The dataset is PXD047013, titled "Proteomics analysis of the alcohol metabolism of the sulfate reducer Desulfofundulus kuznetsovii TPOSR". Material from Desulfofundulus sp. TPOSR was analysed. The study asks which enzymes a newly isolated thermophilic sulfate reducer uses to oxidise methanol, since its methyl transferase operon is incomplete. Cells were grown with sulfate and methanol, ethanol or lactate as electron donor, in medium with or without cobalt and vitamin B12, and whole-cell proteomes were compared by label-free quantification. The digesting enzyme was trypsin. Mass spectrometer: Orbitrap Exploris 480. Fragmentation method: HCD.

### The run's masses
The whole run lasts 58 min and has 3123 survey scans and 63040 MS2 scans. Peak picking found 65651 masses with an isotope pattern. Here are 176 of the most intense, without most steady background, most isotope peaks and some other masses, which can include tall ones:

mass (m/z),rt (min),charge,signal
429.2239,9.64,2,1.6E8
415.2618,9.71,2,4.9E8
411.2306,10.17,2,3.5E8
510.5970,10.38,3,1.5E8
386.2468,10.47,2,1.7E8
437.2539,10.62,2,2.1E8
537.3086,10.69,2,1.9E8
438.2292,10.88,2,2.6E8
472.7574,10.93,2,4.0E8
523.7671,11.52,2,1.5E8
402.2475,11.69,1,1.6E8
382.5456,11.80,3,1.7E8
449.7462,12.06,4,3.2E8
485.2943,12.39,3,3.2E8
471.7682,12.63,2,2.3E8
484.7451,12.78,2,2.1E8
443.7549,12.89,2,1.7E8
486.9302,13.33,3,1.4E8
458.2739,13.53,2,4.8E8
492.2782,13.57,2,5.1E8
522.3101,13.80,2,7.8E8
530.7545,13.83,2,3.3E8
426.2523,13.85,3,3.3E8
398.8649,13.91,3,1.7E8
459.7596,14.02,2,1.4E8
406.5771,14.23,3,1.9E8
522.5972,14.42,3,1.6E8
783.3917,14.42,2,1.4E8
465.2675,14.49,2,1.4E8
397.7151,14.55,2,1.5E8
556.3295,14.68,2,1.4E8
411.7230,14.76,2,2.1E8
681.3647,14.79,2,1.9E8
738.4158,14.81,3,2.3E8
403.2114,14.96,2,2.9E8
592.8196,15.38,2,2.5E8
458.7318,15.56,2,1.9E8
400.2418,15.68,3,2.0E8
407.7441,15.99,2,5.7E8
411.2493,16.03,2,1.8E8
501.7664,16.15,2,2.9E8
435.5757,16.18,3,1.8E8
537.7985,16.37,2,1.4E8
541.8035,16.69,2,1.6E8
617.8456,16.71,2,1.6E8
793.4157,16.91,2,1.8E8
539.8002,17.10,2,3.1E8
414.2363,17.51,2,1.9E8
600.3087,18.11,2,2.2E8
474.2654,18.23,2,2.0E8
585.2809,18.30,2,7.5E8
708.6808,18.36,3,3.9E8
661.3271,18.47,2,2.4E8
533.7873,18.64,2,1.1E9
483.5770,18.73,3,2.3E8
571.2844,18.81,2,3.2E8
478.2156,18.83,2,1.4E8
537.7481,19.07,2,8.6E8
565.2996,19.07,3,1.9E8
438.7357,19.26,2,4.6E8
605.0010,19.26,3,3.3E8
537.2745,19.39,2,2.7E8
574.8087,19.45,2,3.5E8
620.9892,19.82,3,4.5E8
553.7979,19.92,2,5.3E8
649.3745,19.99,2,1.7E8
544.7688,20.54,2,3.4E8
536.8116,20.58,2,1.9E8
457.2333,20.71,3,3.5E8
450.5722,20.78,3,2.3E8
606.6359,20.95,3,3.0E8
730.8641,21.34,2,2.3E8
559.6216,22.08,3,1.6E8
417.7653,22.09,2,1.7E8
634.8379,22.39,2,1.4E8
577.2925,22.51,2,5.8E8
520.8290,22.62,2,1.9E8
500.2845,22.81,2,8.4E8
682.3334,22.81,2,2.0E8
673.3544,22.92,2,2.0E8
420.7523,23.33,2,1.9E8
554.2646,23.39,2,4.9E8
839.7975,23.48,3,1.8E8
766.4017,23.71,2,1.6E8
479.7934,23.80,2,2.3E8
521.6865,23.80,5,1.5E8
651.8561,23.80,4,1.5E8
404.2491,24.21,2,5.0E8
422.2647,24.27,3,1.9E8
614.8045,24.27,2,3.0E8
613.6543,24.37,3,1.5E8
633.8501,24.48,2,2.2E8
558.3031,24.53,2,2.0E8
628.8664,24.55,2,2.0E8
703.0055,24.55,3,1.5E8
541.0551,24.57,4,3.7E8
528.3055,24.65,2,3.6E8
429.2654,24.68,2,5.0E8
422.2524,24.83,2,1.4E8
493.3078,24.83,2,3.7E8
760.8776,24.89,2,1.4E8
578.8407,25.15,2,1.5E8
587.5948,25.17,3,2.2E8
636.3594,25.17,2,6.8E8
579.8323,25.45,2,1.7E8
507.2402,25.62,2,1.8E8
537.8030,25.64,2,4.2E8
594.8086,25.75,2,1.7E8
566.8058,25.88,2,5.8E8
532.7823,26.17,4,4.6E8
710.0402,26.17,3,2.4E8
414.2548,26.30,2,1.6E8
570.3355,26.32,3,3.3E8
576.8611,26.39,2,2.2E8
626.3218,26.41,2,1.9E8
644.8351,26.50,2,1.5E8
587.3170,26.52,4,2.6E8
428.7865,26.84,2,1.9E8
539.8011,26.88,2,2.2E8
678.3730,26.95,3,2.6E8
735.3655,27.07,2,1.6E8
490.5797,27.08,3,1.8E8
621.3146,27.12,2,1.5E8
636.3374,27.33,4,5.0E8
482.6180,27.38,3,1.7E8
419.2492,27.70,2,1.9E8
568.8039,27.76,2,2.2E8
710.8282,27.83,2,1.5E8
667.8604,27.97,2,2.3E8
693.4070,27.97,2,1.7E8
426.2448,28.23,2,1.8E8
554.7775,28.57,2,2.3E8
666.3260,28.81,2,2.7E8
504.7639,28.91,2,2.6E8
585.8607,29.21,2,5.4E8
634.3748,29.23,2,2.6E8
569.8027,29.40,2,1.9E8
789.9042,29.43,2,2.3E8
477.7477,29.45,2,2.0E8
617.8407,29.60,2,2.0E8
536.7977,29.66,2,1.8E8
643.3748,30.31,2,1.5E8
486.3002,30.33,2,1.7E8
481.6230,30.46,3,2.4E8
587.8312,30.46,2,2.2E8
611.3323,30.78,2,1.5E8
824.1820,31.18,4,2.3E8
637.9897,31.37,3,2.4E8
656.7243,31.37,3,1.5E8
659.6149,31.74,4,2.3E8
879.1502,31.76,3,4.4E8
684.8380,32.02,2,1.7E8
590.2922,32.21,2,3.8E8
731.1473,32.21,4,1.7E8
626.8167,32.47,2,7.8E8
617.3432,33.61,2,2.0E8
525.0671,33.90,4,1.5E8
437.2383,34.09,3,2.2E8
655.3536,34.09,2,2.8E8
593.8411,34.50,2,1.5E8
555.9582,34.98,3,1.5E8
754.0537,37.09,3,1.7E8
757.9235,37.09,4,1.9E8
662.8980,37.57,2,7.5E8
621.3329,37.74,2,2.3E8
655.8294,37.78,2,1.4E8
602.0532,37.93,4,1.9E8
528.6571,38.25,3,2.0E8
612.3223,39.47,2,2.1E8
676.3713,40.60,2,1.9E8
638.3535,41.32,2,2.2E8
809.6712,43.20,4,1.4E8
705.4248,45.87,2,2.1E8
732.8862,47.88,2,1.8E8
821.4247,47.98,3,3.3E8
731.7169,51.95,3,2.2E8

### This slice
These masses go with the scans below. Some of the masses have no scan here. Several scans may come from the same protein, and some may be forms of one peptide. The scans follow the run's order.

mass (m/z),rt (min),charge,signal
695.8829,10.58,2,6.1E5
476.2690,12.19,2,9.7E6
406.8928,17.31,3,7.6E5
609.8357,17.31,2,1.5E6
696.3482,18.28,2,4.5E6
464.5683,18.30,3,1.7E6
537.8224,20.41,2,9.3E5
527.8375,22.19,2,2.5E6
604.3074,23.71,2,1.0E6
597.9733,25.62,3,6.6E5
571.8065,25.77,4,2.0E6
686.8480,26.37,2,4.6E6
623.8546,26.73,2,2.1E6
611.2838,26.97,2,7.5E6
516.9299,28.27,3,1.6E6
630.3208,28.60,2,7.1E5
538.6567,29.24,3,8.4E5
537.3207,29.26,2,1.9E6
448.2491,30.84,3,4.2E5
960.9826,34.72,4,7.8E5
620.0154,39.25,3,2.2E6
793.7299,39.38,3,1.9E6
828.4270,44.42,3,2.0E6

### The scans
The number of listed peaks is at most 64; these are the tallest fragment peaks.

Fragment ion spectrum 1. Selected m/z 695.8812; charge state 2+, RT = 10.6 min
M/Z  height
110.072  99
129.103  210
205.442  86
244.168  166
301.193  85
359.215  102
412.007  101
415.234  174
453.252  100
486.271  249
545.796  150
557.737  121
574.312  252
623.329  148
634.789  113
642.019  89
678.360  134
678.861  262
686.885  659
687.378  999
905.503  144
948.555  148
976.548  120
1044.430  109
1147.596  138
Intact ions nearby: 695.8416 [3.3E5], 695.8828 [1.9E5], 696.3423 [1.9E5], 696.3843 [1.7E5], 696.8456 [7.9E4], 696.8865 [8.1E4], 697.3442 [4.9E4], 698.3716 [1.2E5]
Best hit: QLREQIHAGGGPK
ID confidence: 90%
Alternatives: none
Explained peaks: [(244.168, "y2"), (301.193, "y3"), (415.234, "y5"), (486.271, "y6"), (623.329, "y7"), (905.503, "b7"), (453.252, "b7++"), (976.548, "b8"), (545.796, "b10++"), (1147.596, "b11"), (574.312, "b11++"), (129.103, "y1-H2O"), (686.885, "precursor-H2O++"), (687.378, "precursor-NH3++"), (110.072, "immonium H")]

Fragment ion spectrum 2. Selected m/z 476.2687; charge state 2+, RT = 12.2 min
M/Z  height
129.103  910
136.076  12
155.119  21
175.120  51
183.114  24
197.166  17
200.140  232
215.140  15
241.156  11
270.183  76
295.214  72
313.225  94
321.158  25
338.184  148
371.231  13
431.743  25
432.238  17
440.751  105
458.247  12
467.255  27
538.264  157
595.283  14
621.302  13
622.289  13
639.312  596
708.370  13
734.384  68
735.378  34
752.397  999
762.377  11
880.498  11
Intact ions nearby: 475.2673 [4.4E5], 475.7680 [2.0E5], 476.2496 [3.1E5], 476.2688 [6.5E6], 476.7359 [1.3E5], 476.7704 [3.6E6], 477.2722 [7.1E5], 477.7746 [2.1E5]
Best hit: AKLTAEYR
ID confidence: 99%
Alternatives: none
Explained peaks: [(175.120, "y1"), (338.184, "y2"), (538.264, "y4"), (639.312, "y5"), (752.397, "y6"), (880.498, "y7"), (440.751, "y7++"), (200.140, "b2"), (313.225, "b3"), (321.158, "y2-NH3"), (621.302, "y5-H2O"), (622.289, "y5-NH3"), (734.384, "y6-H2O"), (735.378, "y6-NH3"), (431.743, "y7-H2O++"), (432.238, "y7-NH3++"), (183.114, "b2-NH3"), (295.214, "b3-H2O"), (215.140, "internal LT"), (136.076, "immonium Y")]

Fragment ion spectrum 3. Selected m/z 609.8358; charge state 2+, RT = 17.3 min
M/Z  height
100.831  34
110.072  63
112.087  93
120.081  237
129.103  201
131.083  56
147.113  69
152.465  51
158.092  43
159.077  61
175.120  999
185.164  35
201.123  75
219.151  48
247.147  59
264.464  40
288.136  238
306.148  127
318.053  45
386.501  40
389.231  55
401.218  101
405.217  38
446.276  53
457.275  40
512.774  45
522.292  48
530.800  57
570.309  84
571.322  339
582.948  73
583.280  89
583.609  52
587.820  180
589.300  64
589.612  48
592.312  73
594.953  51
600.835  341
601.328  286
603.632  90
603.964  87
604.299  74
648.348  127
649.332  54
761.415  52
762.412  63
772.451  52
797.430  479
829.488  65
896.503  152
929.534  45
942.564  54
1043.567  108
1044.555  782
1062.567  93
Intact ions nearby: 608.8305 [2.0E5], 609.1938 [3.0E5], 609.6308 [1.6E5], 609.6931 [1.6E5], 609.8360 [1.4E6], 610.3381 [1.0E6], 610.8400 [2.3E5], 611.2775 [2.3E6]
Best hit: GTFVSRPALDR
ID confidence: 99%
Alternatives: none
Explained peaks: [(175.120, "y1"), (571.322, "y5"), (457.275, "y8++"), (530.800, "y9++"), (159.077, "b2"), (306.148, "b3"), (405.217, "b4"), (648.348, "b6"), (929.534, "b9"), (1044.555, "b10"), (158.092, "y1-NH3"), (797.430, "y7-NH3"), (896.503, "y8-NH3"), (1043.567, "y9-NH3"), (522.292, "y9-NH3++"), (288.136, "b3-H2O"), (131.083, "a2"), (600.835, "precursor-H2O++"), (601.328, "precursor-NH3++"), (219.151, "internal FV-CO"), (247.147, "internal FV"), (112.087, "immonium R-NH3"), (120.081, "immonium F")]

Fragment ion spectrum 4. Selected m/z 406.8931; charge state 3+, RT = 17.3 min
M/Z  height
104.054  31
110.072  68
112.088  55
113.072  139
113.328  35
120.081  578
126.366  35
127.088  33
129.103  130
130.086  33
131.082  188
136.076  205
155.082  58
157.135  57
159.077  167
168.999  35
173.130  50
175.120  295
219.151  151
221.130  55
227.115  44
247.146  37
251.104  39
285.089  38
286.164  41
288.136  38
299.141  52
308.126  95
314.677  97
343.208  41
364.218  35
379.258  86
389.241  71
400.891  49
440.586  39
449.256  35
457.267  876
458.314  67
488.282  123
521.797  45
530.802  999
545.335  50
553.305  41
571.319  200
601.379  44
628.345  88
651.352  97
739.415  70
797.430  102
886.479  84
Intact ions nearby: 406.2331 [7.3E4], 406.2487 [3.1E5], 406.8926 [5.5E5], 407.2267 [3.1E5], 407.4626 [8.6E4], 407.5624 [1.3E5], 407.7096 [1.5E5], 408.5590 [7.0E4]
Same neutral mass as scan 3, at another charge and at about the same time. Shared peaks include scan 3's b2, y1, y5, y8++ and y9++.
Best hit: GTFVSRPALDR
ID confidence: 98%
Alternatives: none
Explained peaks: [(175.120, "y1"), (571.319, "y5"), (286.164, "y5++"), (364.218, "y6++"), (457.267, "y8++"), (530.802, "y9++"), (159.077, "b2"), (797.430, "y7-NH3"), (521.797, "y9-H2O++"), (288.136, "b3-H2O"), (131.082, "a2"), (400.891, "precursor-H2O+++"), (219.151, "internal FV-CO"), (247.146, "internal FV"), (343.208, "internal VSR"), (112.088, "immonium R-NH3"), (120.081, "immonium F")]

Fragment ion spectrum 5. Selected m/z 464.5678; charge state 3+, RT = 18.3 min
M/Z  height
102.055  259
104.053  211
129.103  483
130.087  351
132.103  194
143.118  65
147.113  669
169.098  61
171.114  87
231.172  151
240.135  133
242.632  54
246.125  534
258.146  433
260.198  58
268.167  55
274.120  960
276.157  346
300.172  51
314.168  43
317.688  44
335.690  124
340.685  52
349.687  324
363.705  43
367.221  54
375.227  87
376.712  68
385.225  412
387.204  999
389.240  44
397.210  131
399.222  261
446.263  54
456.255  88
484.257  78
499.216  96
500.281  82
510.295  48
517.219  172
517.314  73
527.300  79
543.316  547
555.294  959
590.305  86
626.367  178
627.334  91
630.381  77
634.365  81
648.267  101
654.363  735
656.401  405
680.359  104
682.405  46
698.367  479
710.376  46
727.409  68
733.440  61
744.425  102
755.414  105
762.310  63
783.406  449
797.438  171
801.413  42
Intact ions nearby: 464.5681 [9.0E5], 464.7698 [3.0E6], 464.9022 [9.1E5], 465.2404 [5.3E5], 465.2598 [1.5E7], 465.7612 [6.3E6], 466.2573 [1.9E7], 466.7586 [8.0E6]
Best hit: KEDGSMNLQEIK
ID confidence: 99%
Alternatives: none
Explained peaks: [(147.113, "y1"), (260.198, "y2"), (389.240, "y3"), (630.381, "y5"), (744.425, "y6"), (258.146, "b2"), (517.219, "b5"), (648.267, "b6"), (762.310, "b7"), (129.103, "y1-H2O"), (130.087, "y1-NH3"), (727.409, "y6-NH3"), (363.705, "y6-H2O++"), (240.135, "b2-H2O"), (499.216, "b5-H2O"), (102.055, "immonium E"), (104.053, "immonium M")]

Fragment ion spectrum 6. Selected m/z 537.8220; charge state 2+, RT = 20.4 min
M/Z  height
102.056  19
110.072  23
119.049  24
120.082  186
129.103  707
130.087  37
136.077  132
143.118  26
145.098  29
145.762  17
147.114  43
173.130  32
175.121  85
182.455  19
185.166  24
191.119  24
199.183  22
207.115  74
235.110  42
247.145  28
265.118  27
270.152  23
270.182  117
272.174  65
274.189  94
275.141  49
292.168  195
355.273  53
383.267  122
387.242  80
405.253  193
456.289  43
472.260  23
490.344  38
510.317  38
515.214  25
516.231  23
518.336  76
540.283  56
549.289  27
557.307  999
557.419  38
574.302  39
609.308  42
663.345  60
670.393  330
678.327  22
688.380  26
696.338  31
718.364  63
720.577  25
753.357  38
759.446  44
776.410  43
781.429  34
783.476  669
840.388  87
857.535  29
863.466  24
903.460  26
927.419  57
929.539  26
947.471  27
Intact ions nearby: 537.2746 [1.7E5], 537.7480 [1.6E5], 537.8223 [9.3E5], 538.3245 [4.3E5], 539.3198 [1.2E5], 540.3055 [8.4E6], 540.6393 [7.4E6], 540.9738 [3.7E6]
Best hit: YKLIPGEVR
ID confidence: 99%
Alternatives: none
Explained peaks: [(175.121, "y1"), (274.189, "y2"), (557.307, "y5"), (670.393, "y6"), (783.476, "y7"), (456.289, "y8++"), (292.168, "b2"), (405.253, "b3"), (518.336, "b4"), (540.283, "y5-NH3"), (270.152, "y5-H2O++"), (275.141, "b2-NH3"), (387.242, "b3-H2O"), (490.344, "a4"), (355.273, "internal KLI"), (102.056, "immonium E"), (136.077, "immonium Y")]
Likely interfering peptide: FSSGSFTEGR (2+), giving b2 235.110, y5 609.308, y6 696.338, y7 753.357, y8 840.388, y9 927.419

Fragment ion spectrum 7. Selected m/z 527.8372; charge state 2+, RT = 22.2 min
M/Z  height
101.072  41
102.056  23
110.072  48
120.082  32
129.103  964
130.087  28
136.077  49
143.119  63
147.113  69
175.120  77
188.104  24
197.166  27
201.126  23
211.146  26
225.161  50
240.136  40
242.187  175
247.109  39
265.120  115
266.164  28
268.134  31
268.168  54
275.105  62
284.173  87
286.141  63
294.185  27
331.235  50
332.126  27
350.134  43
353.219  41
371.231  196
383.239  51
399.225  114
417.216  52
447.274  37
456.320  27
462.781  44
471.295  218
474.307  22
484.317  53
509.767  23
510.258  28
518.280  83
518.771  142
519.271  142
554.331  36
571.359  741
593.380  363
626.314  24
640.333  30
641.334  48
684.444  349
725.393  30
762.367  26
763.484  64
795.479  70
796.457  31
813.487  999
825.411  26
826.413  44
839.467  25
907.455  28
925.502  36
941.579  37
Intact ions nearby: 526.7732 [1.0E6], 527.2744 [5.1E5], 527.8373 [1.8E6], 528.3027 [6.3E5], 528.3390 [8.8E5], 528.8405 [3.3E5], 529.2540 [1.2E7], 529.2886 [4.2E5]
Best hit: LKELPVSLR
ID confidence: 99%
Alternatives: none
Explained peaks: [(175.120, "y1"), (474.307, "y4"), (571.359, "y5"), (684.444, "y6"), (813.487, "y7"), (941.579, "y8"), (471.295, "y8++"), (242.187, "b2"), (371.231, "b3"), (484.317, "b4"), (554.331, "y5-NH3"), (795.479, "y7-H2O"), (796.457, "y7-NH3"), (462.781, "y8-NH3++"), (225.161, "b2-NH3"), (353.219, "b3-H2O"), (456.320, "a4"), (201.126, "internal SL"), (211.146, "internal LP"), (102.056, "immonium E")]
Likely interfering peptide: EYGIPIVHK (2+), giving y1 147.113, y2 284.173, b3 350.134, y3 383.239, y5 593.380, y7 763.484

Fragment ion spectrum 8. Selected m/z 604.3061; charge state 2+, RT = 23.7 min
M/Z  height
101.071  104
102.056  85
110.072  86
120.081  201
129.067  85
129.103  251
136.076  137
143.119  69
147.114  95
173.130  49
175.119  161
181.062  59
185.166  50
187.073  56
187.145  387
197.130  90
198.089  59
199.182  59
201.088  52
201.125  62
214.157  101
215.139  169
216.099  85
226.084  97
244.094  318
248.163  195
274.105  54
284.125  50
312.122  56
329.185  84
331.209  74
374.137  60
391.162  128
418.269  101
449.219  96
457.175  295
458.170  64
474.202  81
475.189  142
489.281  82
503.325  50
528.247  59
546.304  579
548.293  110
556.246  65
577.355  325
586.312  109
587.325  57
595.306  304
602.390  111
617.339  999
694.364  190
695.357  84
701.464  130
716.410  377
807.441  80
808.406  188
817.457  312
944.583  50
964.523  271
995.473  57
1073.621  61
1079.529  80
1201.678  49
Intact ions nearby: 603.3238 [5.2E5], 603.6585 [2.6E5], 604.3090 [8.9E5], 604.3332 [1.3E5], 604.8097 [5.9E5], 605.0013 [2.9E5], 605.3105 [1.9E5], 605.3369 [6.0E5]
Best hit: QDFTVAGGSLGR
ID confidence: 90%
Alternatives: none
Explained peaks: [(175.119, "y1"), (489.281, "y5"), (546.304, "y6"), (617.339, "y7"), (716.410, "y8"), (817.457, "y9"), (964.523, "y10"), (244.094, "b2"), (391.162, "b3"), (226.084, "b2-H2O"), (374.137, "b3-NH3"), (474.202, "b4-H2O"), (475.189, "b4-NH3"), (101.071, "a1"), (216.099, "a2"), (595.306, "precursor-H2O++"), (129.067, "internal AG"), (173.130, "internal TV-CO"), (201.125, "internal TV"), (329.185, "internal TVAG"), (120.081, "immonium F")]

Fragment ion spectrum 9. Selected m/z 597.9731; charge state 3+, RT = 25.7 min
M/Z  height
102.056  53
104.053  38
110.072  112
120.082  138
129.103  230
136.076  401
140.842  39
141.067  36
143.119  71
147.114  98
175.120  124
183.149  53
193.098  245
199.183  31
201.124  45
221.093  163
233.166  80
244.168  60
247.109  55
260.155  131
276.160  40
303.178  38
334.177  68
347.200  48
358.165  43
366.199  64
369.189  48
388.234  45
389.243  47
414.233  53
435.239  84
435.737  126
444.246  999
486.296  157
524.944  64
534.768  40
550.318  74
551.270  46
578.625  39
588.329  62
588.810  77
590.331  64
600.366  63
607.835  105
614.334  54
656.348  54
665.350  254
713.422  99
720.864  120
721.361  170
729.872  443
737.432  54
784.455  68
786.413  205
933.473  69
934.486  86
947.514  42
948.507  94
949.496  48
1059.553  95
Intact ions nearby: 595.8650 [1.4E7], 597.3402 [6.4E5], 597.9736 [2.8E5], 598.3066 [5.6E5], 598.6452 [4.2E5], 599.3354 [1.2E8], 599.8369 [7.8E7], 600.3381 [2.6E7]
Best hit: GYIEDVIDPRDTRSR
ID confidence: 99%
Alternatives: none
Explained peaks: [(175.120, "y1"), (260.155, "y4++"), (444.246, "y7++"), (607.835, "y10++"), (665.350, "y11++"), (729.872, "y12++"), (786.413, "y13++"), (221.093, "b2"), (334.177, "b3"), (435.239, "y7-H2O++"), (435.737, "y7-NH3++"), (656.348, "y11-H2O++"), (720.864, "y12-H2O++"), (721.361, "y12-NH3++"), (193.098, "a2"), (358.165, "internal IED"), (369.189, "internal DPR"), (102.056, "immonium E"), (136.076, "immonium Y")]

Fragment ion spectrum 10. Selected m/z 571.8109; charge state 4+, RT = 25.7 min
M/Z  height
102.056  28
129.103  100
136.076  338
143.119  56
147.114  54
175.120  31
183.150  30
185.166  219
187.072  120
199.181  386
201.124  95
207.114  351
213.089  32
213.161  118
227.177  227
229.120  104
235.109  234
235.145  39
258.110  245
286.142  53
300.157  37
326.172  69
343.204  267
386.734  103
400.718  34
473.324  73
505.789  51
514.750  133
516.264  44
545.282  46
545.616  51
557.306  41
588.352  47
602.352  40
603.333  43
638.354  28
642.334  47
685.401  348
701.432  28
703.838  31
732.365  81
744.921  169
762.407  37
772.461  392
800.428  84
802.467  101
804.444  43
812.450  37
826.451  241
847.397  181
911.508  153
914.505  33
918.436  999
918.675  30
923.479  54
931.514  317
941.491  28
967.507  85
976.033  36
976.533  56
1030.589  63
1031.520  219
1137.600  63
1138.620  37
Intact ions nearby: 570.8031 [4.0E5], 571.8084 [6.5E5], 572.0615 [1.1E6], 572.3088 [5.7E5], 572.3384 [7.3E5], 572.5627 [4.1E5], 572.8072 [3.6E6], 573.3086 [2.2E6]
Best hit: AYVEGLYGRPPAPIDPDVARK
ID confidence: 99%
Alternatives: none
Explained peaks: [(147.114, "y1"), (473.324, "y4"), (588.352, "y5"), (685.401, "y6"), (343.204, "y6++"), (800.428, "y7"), (400.718, "y7++"), (505.789, "y9++"), (638.354, "y12++"), (744.921, "y14++"), (826.451, "y15++"), (911.508, "y17++"), (976.033, "y18++"), (235.109, "b2"), (129.103, "y1-H2O"), (967.507, "y18-NH3++"), (545.282, "b10-NH3++"), (207.114, "a2"), (286.142, "internal VEG"), (300.157, "internal EGL"), (326.172, "internal PID"), (102.056, "immonium E"), (136.076, "immonium Y"), (976.533, "y18++ isotope")]
Likely interfering peptide: ILADENGWVK (2+), giving b2 227.177, y5 603.333, y7 847.397, y8 918.436, y9 1031.520

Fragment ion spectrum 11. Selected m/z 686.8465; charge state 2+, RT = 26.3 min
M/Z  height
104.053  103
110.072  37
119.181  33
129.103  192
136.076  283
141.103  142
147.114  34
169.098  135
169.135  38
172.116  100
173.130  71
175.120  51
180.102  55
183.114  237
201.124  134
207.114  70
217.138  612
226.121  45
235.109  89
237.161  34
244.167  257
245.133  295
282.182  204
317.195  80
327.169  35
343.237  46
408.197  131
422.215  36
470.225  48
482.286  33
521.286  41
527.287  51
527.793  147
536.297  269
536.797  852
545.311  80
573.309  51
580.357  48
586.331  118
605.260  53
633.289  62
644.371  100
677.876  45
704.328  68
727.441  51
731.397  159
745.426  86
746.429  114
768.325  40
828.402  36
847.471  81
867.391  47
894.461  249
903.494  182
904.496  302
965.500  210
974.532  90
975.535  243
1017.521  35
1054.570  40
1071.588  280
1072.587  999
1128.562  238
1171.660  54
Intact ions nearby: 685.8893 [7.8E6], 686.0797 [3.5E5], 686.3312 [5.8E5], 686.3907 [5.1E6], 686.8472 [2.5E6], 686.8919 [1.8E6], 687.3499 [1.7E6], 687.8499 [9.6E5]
Best hit: MLYAYSEATVPK
ID confidence: 99%
Alternatives: none
Explained peaks: [(147.114, "y1"), (244.167, "y2"), (343.237, "y3"), (644.371, "y6"), (731.397, "y7"), (894.461, "y8"), (965.500, "y9"), (1128.562, "y10"), (245.133, "b2"), (408.197, "b3"), (129.103, "y1-H2O"), (217.138, "a2"), (104.053, "immonium M"), (136.076, "immonium Y")]
Likely interfering peptide: VTVPAGTTVLDAAR (2+), giving y1 175.120, b2 201.124, y3 317.195, y5 545.311, y7 745.426, y9 903.494, y10 974.532, y11 1071.588

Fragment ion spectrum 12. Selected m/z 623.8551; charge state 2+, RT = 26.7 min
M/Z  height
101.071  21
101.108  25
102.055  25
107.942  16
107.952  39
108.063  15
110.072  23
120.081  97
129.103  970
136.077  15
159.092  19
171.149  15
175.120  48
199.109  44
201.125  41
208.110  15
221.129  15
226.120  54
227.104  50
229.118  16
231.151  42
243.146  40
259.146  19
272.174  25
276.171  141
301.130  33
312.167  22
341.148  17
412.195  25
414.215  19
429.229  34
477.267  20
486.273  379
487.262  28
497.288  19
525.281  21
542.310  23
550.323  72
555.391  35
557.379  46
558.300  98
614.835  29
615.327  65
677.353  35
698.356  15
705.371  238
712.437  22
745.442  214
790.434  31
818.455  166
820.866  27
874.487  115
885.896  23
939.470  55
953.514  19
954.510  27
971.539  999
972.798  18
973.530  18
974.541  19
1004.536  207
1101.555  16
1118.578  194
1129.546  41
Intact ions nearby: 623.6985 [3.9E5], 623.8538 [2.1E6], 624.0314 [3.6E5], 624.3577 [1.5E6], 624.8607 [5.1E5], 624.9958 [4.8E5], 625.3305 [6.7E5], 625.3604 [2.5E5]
Best hit: FKPEGMGLIVR
ID confidence: 99%
Alternatives: none
Explained peaks: [(175.120, "y1"), (557.379, "y5"), (745.442, "y7"), (874.487, "y8"), (971.539, "y9"), (486.273, "y9++"), (550.323, "y10++"), (276.171, "b2"), (973.530, "b9"), (487.262, "b9++"), (429.229, "y8-NH3++"), (954.510, "y9-NH3"), (477.267, "y9-H2O++"), (259.146, "b2-NH3"), (199.109, "internal PE-CO"), (227.104, "internal PE"), (101.108, "immonium K"), (102.055, "immonium E"), (120.081, "immonium F"), (974.541, "b9 isotope")]
Likely interfering peptide: KNWLFANTPR (2+), giving b2 243.146, y2 272.174, b4 542.310, y5 558.300, y6 705.371, y7 818.455, y8 1004.536, y9 1118.578

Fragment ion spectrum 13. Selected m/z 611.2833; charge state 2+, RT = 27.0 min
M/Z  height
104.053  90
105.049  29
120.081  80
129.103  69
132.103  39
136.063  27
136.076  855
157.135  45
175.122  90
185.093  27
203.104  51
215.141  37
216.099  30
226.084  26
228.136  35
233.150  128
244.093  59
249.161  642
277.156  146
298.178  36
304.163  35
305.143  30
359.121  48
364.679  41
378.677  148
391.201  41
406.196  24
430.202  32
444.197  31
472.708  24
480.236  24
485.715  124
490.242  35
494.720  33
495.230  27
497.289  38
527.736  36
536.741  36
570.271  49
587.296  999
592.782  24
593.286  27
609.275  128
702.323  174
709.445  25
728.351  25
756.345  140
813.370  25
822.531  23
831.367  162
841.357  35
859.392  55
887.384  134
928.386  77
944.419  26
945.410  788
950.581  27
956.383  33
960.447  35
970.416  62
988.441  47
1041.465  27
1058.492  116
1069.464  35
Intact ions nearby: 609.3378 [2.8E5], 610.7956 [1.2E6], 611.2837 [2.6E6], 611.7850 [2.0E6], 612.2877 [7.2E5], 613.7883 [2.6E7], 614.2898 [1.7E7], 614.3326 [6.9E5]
Best hit: YLNEDPWER
ID confidence: 99%
Alternatives: none
Explained peaks: [(175.122, "y1"), (304.163, "y2"), (490.242, "y3"), (587.296, "y4"), (702.323, "y5"), (831.367, "y6"), (945.410, "y7"), (1058.492, "y8"), (277.156, "b2"), (391.201, "b3"), (570.271, "y4-NH3"), (928.386, "y7-NH3"), (1041.465, "y8-NH3"), (249.161, "a2"), (216.099, "internal NE-CO"), (226.084, "internal NE-H2O"), (228.136, "internal LN"), (244.093, "internal NE"), (359.121, "internal NED"), (136.076, "immonium Y")]

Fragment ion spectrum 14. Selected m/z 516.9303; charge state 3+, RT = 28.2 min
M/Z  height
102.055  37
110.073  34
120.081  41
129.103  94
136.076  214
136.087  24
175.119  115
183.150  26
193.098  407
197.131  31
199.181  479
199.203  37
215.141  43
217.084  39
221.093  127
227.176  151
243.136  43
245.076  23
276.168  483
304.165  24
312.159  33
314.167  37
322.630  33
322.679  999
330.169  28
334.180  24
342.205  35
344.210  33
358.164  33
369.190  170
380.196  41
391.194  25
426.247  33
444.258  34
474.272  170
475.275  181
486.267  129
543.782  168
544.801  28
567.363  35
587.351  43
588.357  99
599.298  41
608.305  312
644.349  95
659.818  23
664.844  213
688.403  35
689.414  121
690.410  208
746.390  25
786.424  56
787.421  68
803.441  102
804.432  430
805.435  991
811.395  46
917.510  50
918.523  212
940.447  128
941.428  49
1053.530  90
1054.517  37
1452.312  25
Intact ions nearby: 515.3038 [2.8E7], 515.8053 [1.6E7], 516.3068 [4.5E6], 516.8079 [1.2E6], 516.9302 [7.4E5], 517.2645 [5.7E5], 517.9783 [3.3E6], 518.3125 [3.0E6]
Relative to scan 9, this peptide measures about 243.13 Da lighter. Recurring here: that scan's b2, b3 and y1. Shifted by that mass, divided by the ion's charge: scan 9's y7++ to 322.679 (y5++ here), y10++ to 486.267 (y8++ here), y11++ to 543.782 (y9++ here), y12++ to 608.305 (y10++ here), y13++ to 664.844 (y11++ here).
Best hit: GYIEDVIDPRDTR
ID confidence: 99%
Alternatives: none
Explained peaks: [(175.119, "y1"), (276.168, "y2"), (391.194, "y3"), (644.349, "y5"), (322.679, "y5++"), (380.196, "y6++"), (486.267, "y8++"), (543.782, "y9++"), (608.305, "y10++"), (664.844, "y11++"), (746.390, "y12++"), (221.093, "b2"), (334.180, "b3"), (314.167, "y5-NH3++"), (599.298, "y10-H2O++"), (193.098, "a2"), (215.141, "internal IE-CO"), (217.084, "internal DT"), (243.136, "internal IE"), (245.076, "internal ED"), (358.164, "internal IED"), (369.190, "internal DPR"), (102.055, "immonium E"), (136.076, "immonium Y")]

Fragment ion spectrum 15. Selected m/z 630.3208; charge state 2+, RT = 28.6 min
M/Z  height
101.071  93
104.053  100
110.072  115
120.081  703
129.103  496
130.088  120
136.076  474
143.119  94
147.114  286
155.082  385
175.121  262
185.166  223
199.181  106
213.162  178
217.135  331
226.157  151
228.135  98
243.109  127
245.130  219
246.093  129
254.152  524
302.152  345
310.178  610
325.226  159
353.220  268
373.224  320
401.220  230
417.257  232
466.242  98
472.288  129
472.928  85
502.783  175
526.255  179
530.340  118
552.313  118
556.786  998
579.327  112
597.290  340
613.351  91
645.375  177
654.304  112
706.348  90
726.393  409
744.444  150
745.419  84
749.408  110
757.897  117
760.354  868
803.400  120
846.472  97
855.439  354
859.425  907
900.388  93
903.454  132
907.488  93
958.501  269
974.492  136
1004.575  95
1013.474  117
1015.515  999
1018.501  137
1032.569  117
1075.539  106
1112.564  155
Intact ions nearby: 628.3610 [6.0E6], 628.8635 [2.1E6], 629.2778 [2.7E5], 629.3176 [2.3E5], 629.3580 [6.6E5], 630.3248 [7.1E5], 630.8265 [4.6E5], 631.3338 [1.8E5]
Best hit: FPGVVYATDYK
ID confidence: 99%
Alternatives: none
Explained peaks: [(147.114, "y1"), (310.178, "y2"), (526.255, "y4"), (597.290, "y5"), (760.354, "y6"), (859.425, "y7"), (958.501, "y8"), (1015.515, "y9"), (1112.564, "y10"), (556.786, "y10++"), (245.130, "b2"), (302.152, "b3"), (401.220, "b4"), (129.103, "y1-H2O"), (130.088, "y1-NH3"), (217.135, "a2"), (373.224, "a4"), (155.082, "internal PG"), (254.152, "internal PGV"), (353.220, "internal PGVV"), (120.081, "immonium F"), (136.076, "immonium Y")]

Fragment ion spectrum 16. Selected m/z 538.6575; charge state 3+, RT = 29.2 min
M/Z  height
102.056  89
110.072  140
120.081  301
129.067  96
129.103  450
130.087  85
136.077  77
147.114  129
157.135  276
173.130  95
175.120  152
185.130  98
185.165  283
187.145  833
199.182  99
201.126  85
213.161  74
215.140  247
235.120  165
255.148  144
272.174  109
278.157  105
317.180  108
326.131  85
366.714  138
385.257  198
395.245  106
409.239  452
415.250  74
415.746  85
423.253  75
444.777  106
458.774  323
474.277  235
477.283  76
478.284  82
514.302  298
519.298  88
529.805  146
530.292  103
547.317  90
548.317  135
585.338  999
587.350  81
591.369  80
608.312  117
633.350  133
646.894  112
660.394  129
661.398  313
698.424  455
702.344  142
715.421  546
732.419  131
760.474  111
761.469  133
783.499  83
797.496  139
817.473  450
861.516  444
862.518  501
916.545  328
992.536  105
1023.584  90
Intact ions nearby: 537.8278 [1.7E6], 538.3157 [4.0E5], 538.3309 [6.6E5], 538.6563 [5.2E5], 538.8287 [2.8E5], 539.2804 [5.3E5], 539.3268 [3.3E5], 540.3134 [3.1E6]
Best hit: ALHRLPEVLAEIPR
ID confidence: 99%
Alternatives: none
Explained peaks: [(175.120, "y1"), (272.174, "y2"), (385.257, "y3"), (514.302, "y4"), (585.338, "y5"), (698.424, "y6"), (797.496, "y7"), (1023.584, "y9"), (646.894, "y11++"), (715.421, "y12++"), (477.283, "y12+++"), (185.130, "b2"), (591.369, "b5"), (817.473, "b7"), (409.239, "b7++"), (916.545, "b8"), (458.774, "b8++"), (255.148, "y2-NH3"), (157.135, "a2"), (185.165, "internal VL-CO"), (213.161, "internal VL"), (102.056, "immonium E"), (110.072, "immonium H")]

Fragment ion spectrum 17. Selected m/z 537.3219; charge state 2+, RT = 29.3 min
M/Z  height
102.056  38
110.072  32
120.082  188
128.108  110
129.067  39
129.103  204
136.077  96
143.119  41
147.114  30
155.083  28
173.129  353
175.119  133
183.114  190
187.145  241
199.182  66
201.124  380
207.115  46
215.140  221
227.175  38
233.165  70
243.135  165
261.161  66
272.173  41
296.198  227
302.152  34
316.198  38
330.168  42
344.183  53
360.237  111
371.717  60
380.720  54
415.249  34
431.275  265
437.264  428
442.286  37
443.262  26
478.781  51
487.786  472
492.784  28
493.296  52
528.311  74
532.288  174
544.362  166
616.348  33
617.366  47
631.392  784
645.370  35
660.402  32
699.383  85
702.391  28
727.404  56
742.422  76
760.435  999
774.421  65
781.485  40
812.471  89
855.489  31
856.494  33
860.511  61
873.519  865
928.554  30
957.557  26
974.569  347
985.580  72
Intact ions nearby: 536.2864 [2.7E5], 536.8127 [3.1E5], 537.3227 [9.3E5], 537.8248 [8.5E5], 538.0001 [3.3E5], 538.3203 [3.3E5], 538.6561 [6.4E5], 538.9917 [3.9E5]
Best hit: VTLESLAGKR
ID confidence: 99%
Alternatives: none
Explained peaks: [(175.119, "y1"), (360.237, "y3"), (431.275, "y4"), (544.362, "y5"), (631.392, "y6"), (316.198, "y6++"), (760.435, "y7"), (380.720, "y7++"), (873.519, "y8"), (437.264, "y8++"), (974.569, "y9"), (487.786, "y9++"), (201.124, "b2"), (742.422, "y7-H2O"), (371.717, "y7-H2O++"), (856.494, "y8-NH3"), (478.781, "y9-H2O++"), (183.114, "b2-H2O"), (296.198, "b3-H2O"), (173.129, "a2"), (528.311, "precursor-H2O++"), (129.067, "internal AG"), (187.145, "internal TL-CO"), (215.140, "internal TL"), (243.135, "internal LE"), (330.168, "internal LES"), (344.183, "internal TLE"), (102.056, "immonium E")]

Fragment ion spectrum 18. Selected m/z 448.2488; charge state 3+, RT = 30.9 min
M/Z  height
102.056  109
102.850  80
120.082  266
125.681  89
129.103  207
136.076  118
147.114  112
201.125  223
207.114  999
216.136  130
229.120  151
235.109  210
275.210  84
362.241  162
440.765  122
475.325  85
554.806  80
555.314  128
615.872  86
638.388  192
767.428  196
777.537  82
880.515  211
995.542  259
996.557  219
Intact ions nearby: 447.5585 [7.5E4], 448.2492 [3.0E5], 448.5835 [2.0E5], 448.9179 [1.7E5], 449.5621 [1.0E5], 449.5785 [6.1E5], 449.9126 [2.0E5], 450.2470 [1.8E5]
Best hit: not identified

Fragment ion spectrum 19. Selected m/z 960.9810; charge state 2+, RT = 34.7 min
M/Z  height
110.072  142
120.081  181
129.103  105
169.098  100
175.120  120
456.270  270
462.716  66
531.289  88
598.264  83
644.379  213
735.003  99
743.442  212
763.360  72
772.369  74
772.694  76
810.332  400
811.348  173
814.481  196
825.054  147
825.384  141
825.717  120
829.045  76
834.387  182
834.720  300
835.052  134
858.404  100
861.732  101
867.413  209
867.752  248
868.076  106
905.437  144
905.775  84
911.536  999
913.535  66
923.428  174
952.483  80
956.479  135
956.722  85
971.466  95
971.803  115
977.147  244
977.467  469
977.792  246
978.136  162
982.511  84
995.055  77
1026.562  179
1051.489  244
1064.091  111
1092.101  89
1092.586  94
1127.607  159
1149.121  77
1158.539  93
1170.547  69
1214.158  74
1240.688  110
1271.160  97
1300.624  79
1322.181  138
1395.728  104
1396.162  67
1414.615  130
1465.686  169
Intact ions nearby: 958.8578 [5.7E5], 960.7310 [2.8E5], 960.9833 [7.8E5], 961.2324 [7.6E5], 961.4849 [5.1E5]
Best hit: unassigned

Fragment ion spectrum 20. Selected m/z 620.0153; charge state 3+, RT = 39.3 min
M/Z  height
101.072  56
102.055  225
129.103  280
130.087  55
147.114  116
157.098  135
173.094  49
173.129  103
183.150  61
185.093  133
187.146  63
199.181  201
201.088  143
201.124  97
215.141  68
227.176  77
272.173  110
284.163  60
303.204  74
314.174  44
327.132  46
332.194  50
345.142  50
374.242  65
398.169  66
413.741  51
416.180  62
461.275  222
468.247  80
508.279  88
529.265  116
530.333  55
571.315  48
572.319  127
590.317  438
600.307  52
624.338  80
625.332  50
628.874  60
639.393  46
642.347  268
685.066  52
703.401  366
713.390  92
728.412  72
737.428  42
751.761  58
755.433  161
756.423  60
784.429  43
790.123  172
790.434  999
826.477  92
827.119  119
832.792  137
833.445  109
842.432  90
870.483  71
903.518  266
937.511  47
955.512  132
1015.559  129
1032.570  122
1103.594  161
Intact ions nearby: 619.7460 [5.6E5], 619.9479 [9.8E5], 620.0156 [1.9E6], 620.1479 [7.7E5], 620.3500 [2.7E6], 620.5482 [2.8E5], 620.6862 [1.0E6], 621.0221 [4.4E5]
Best hit: LIDQTAIAELSLESAGVK
ID confidence: 99%
Alternatives: none
Explained peaks: [(147.114, "y1"), (303.204, "y3"), (374.242, "y4"), (461.275, "y5"), (590.317, "y6"), (703.401, "y7"), (790.434, "y8"), (903.518, "y9"), (1032.570, "y10"), (1103.594, "y11"), (227.176, "b2"), (571.315, "b5"), (642.347, "b6"), (755.433, "b7"), (826.477, "b8"), (955.512, "b9"), (129.103, "y1-H2O"), (130.087, "y1-NH3"), (624.338, "b6-H2O"), (737.428, "b7-H2O"), (937.511, "b9-H2O"), (199.181, "a2"), (157.098, "internal GV"), (173.094, "internal TA"), (173.129, "internal LS-CO"), (201.088, "internal AE"), (201.124, "internal LS"), (314.174, "internal IAE"), (327.132, "internal DQT-H2O"), (345.142, "internal DQT"), (416.180, "internal DQTA"), (101.072, "immonium Q"), (102.055, "immonium E")]

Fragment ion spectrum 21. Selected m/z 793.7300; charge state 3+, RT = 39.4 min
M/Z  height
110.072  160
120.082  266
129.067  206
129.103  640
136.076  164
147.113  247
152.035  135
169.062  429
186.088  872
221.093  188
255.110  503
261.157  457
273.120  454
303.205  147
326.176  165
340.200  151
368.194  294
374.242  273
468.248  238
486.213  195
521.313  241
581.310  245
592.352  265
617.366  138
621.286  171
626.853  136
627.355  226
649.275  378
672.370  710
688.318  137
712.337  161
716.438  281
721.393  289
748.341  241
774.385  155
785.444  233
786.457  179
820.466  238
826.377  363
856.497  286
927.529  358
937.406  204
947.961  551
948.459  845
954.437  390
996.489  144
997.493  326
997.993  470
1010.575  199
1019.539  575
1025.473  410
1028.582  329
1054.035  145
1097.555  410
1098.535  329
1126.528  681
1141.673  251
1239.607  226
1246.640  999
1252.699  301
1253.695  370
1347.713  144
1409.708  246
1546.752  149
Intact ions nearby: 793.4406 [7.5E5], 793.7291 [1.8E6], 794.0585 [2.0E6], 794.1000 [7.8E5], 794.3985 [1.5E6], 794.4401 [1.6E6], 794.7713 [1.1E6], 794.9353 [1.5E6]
Best hit: GQSLVGYQHYPDDVVEAFINK
ID confidence: 99%
Alternatives: none
Explained peaks: [(147.113, "y1"), (261.157, "y2"), (374.242, "y3"), (521.313, "y4"), (592.352, "y5"), (721.393, "y6"), (820.466, "y7"), (1246.640, "y11"), (1409.708, "y12"), (1546.752, "y13"), (947.961, "y16++"), (997.493, "y17++"), (1054.035, "y18++"), (1097.555, "y19++"), (186.088, "b2"), (273.120, "b3"), (129.103, "y1-H2O"), (169.062, "b2-NH3"), (255.110, "b3-H2O"), (368.194, "b4-H2O"), (468.248, "b5-NH3"), (221.093, "internal GY"), (486.213, "internal GYQH"), (110.072, "immonium H"), (120.082, "immonium F"), (136.076, "immonium Y"), (948.459, "y16++ isotope"), (997.993, "y17++ isotope")]
Likely interfering peptide: VKVELFPGGTLLTAQNMYDGVK (3+), giving y3 303.205, y6 712.337, b6 716.438, y7 826.377, y8 954.437, y9 1025.473, b10 1028.582, y10 1126.528, b11 1141.673, y11 1239.607

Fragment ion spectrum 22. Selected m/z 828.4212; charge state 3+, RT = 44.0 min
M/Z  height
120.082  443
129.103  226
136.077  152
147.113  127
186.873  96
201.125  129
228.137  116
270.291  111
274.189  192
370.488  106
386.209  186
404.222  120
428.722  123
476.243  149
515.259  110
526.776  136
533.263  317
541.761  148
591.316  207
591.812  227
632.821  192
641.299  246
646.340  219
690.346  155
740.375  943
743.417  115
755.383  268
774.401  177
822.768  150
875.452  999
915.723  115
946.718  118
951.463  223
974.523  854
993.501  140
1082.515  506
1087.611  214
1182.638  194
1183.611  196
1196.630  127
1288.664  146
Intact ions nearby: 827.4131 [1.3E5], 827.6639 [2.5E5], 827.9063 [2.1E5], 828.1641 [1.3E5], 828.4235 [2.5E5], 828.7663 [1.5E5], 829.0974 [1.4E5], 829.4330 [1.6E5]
Best hit: VFEHQVPGGMISNLVTQLEEQK
ID confidence: 90%
Alternatives: none
Explained peaks: [(147.113, "y1"), (404.222, "y3"), (533.263, "y4"), (646.340, "y5"), (774.401, "y6"), (875.452, "y7"), (974.523, "y8"), (1087.611, "y9"), (1288.664, "y11"), (641.299, "b5"), (740.375, "b6"), (951.463, "b9"), (476.243, "b9++"), (1082.515, "b10"), (541.761, "b10++"), (755.383, "b14++"), (129.103, "y1-H2O"), (386.209, "y3-H2O"), (1183.611, "y10-H2O"), (632.821, "b12-H2O++"), (201.125, "internal IS"), (228.137, "internal QV"), (120.082, "immonium F")]

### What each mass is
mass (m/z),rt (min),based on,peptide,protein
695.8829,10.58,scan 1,QLREQIHAGGGPK,Propionyl-CoA carboxylase beta chain (A0A1M6BJH0)
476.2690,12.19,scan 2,AKLTAEYR,Propionyl-CoA carboxylase beta chain (A0A1M6BJH0)
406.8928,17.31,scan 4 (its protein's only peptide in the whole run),GTFVSRPALDR,UTRA domain-containing protein (A0A6N7IRG0) (rests on one peptide)
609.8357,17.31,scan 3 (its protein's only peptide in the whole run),GTFVSRPALDR,UTRA domain-containing protein (A0A6N7IRG0) (rests on one peptide)
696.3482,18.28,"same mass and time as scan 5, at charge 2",KEDGSMNLQEIK,"Oxaloacetate decarboxylase, alpha subunit (A0A1M6GL86)"
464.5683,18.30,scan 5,KEDGSMNLQEIK,"Oxaloacetate decarboxylase, alpha subunit (A0A1M6GL86)"
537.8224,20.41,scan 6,YKLIPGEVR,"Oxaloacetate decarboxylase, alpha subunit (A0A1M6GL86)"
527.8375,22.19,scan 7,LKELPVSLR,Fic family protein (A0A1M6HL72)
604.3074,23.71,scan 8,QDFTVAGGSLGR,Propionyl-CoA carboxylase beta chain (A0A1M6BJH0)
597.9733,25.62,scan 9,GYIEDVIDPRDTRSR,Propionyl-CoA carboxylase beta chain (A0A1M6BJH0)
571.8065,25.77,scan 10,AYVEGLYGRPPAPIDPDVARK,"Oxaloacetate decarboxylase, alpha subunit (A0A1M6GL86)"
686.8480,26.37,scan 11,MLYAYSEATVPK,Propionyl-CoA carboxylase beta chain (A0A1M6BJH0)
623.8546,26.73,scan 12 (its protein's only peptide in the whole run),FKPEGMGLIVR,Ribonuclease G (A0A6N7IN50) (rests on one peptide)
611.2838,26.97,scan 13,YLNEDPWER,"Oxaloacetate decarboxylase, alpha subunit (A0A1M6GL86)"
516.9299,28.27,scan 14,GYIEDVIDPRDTR,Propionyl-CoA carboxylase beta chain (A0A1M6BJH0)
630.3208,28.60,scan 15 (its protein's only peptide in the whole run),FPGVVYATDYK,FAD binding domain-containing protein (A0A1M6DHZ0) (rests on one peptide)
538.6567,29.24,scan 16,ALHRLPEVLAEIPR,"Oxaloacetate decarboxylase, alpha subunit (A0A1M6GL86)"
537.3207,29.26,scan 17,VTLESLAGKR,Propionyl-CoA carboxylase beta chain (A0A1M6BJH0)
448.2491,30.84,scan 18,unknown,-
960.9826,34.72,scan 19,unknown,-
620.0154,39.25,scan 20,LIDQTAIAELSLESAGVK,"Oxaloacetate decarboxylase, alpha subunit (A0A1M6GL86)"
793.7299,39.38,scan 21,GQSLVGYQHYPDDVVEAFINK,"Oxaloacetate decarboxylase, alpha subunit (A0A1M6GL86)"
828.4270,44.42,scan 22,VFEHQVPGGMISNLVTQLEEQK,"Oxaloacetate decarboxylase, alpha subunit (A0A1M6GL86)"

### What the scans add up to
- Scans 1, 2, 8, 9, 11, 14 and 17: 7 peptides of Propionyl-CoA carboxylase beta chain (SAMN02745219_00417, A0A1M6BJH0, Desulfofundulus thermosubterraneus). These scans cover residues 12-24, 89-100, 379-390, 452-459, 472-486 and 489-498 of its 511 residues.
- Scans 5, 6, 10, 13, 16, 20, 21 and 22: 8 peptides of Oxaloacetate decarboxylase, alpha subunit (SAMN02745219_01775, A0A1M6GL86, Desulfofundulus thermosubterraneus). These scans cover residues 56-64, 83-103, 290-325, 357-386, 466-477 and 482-499 of its 623 residues.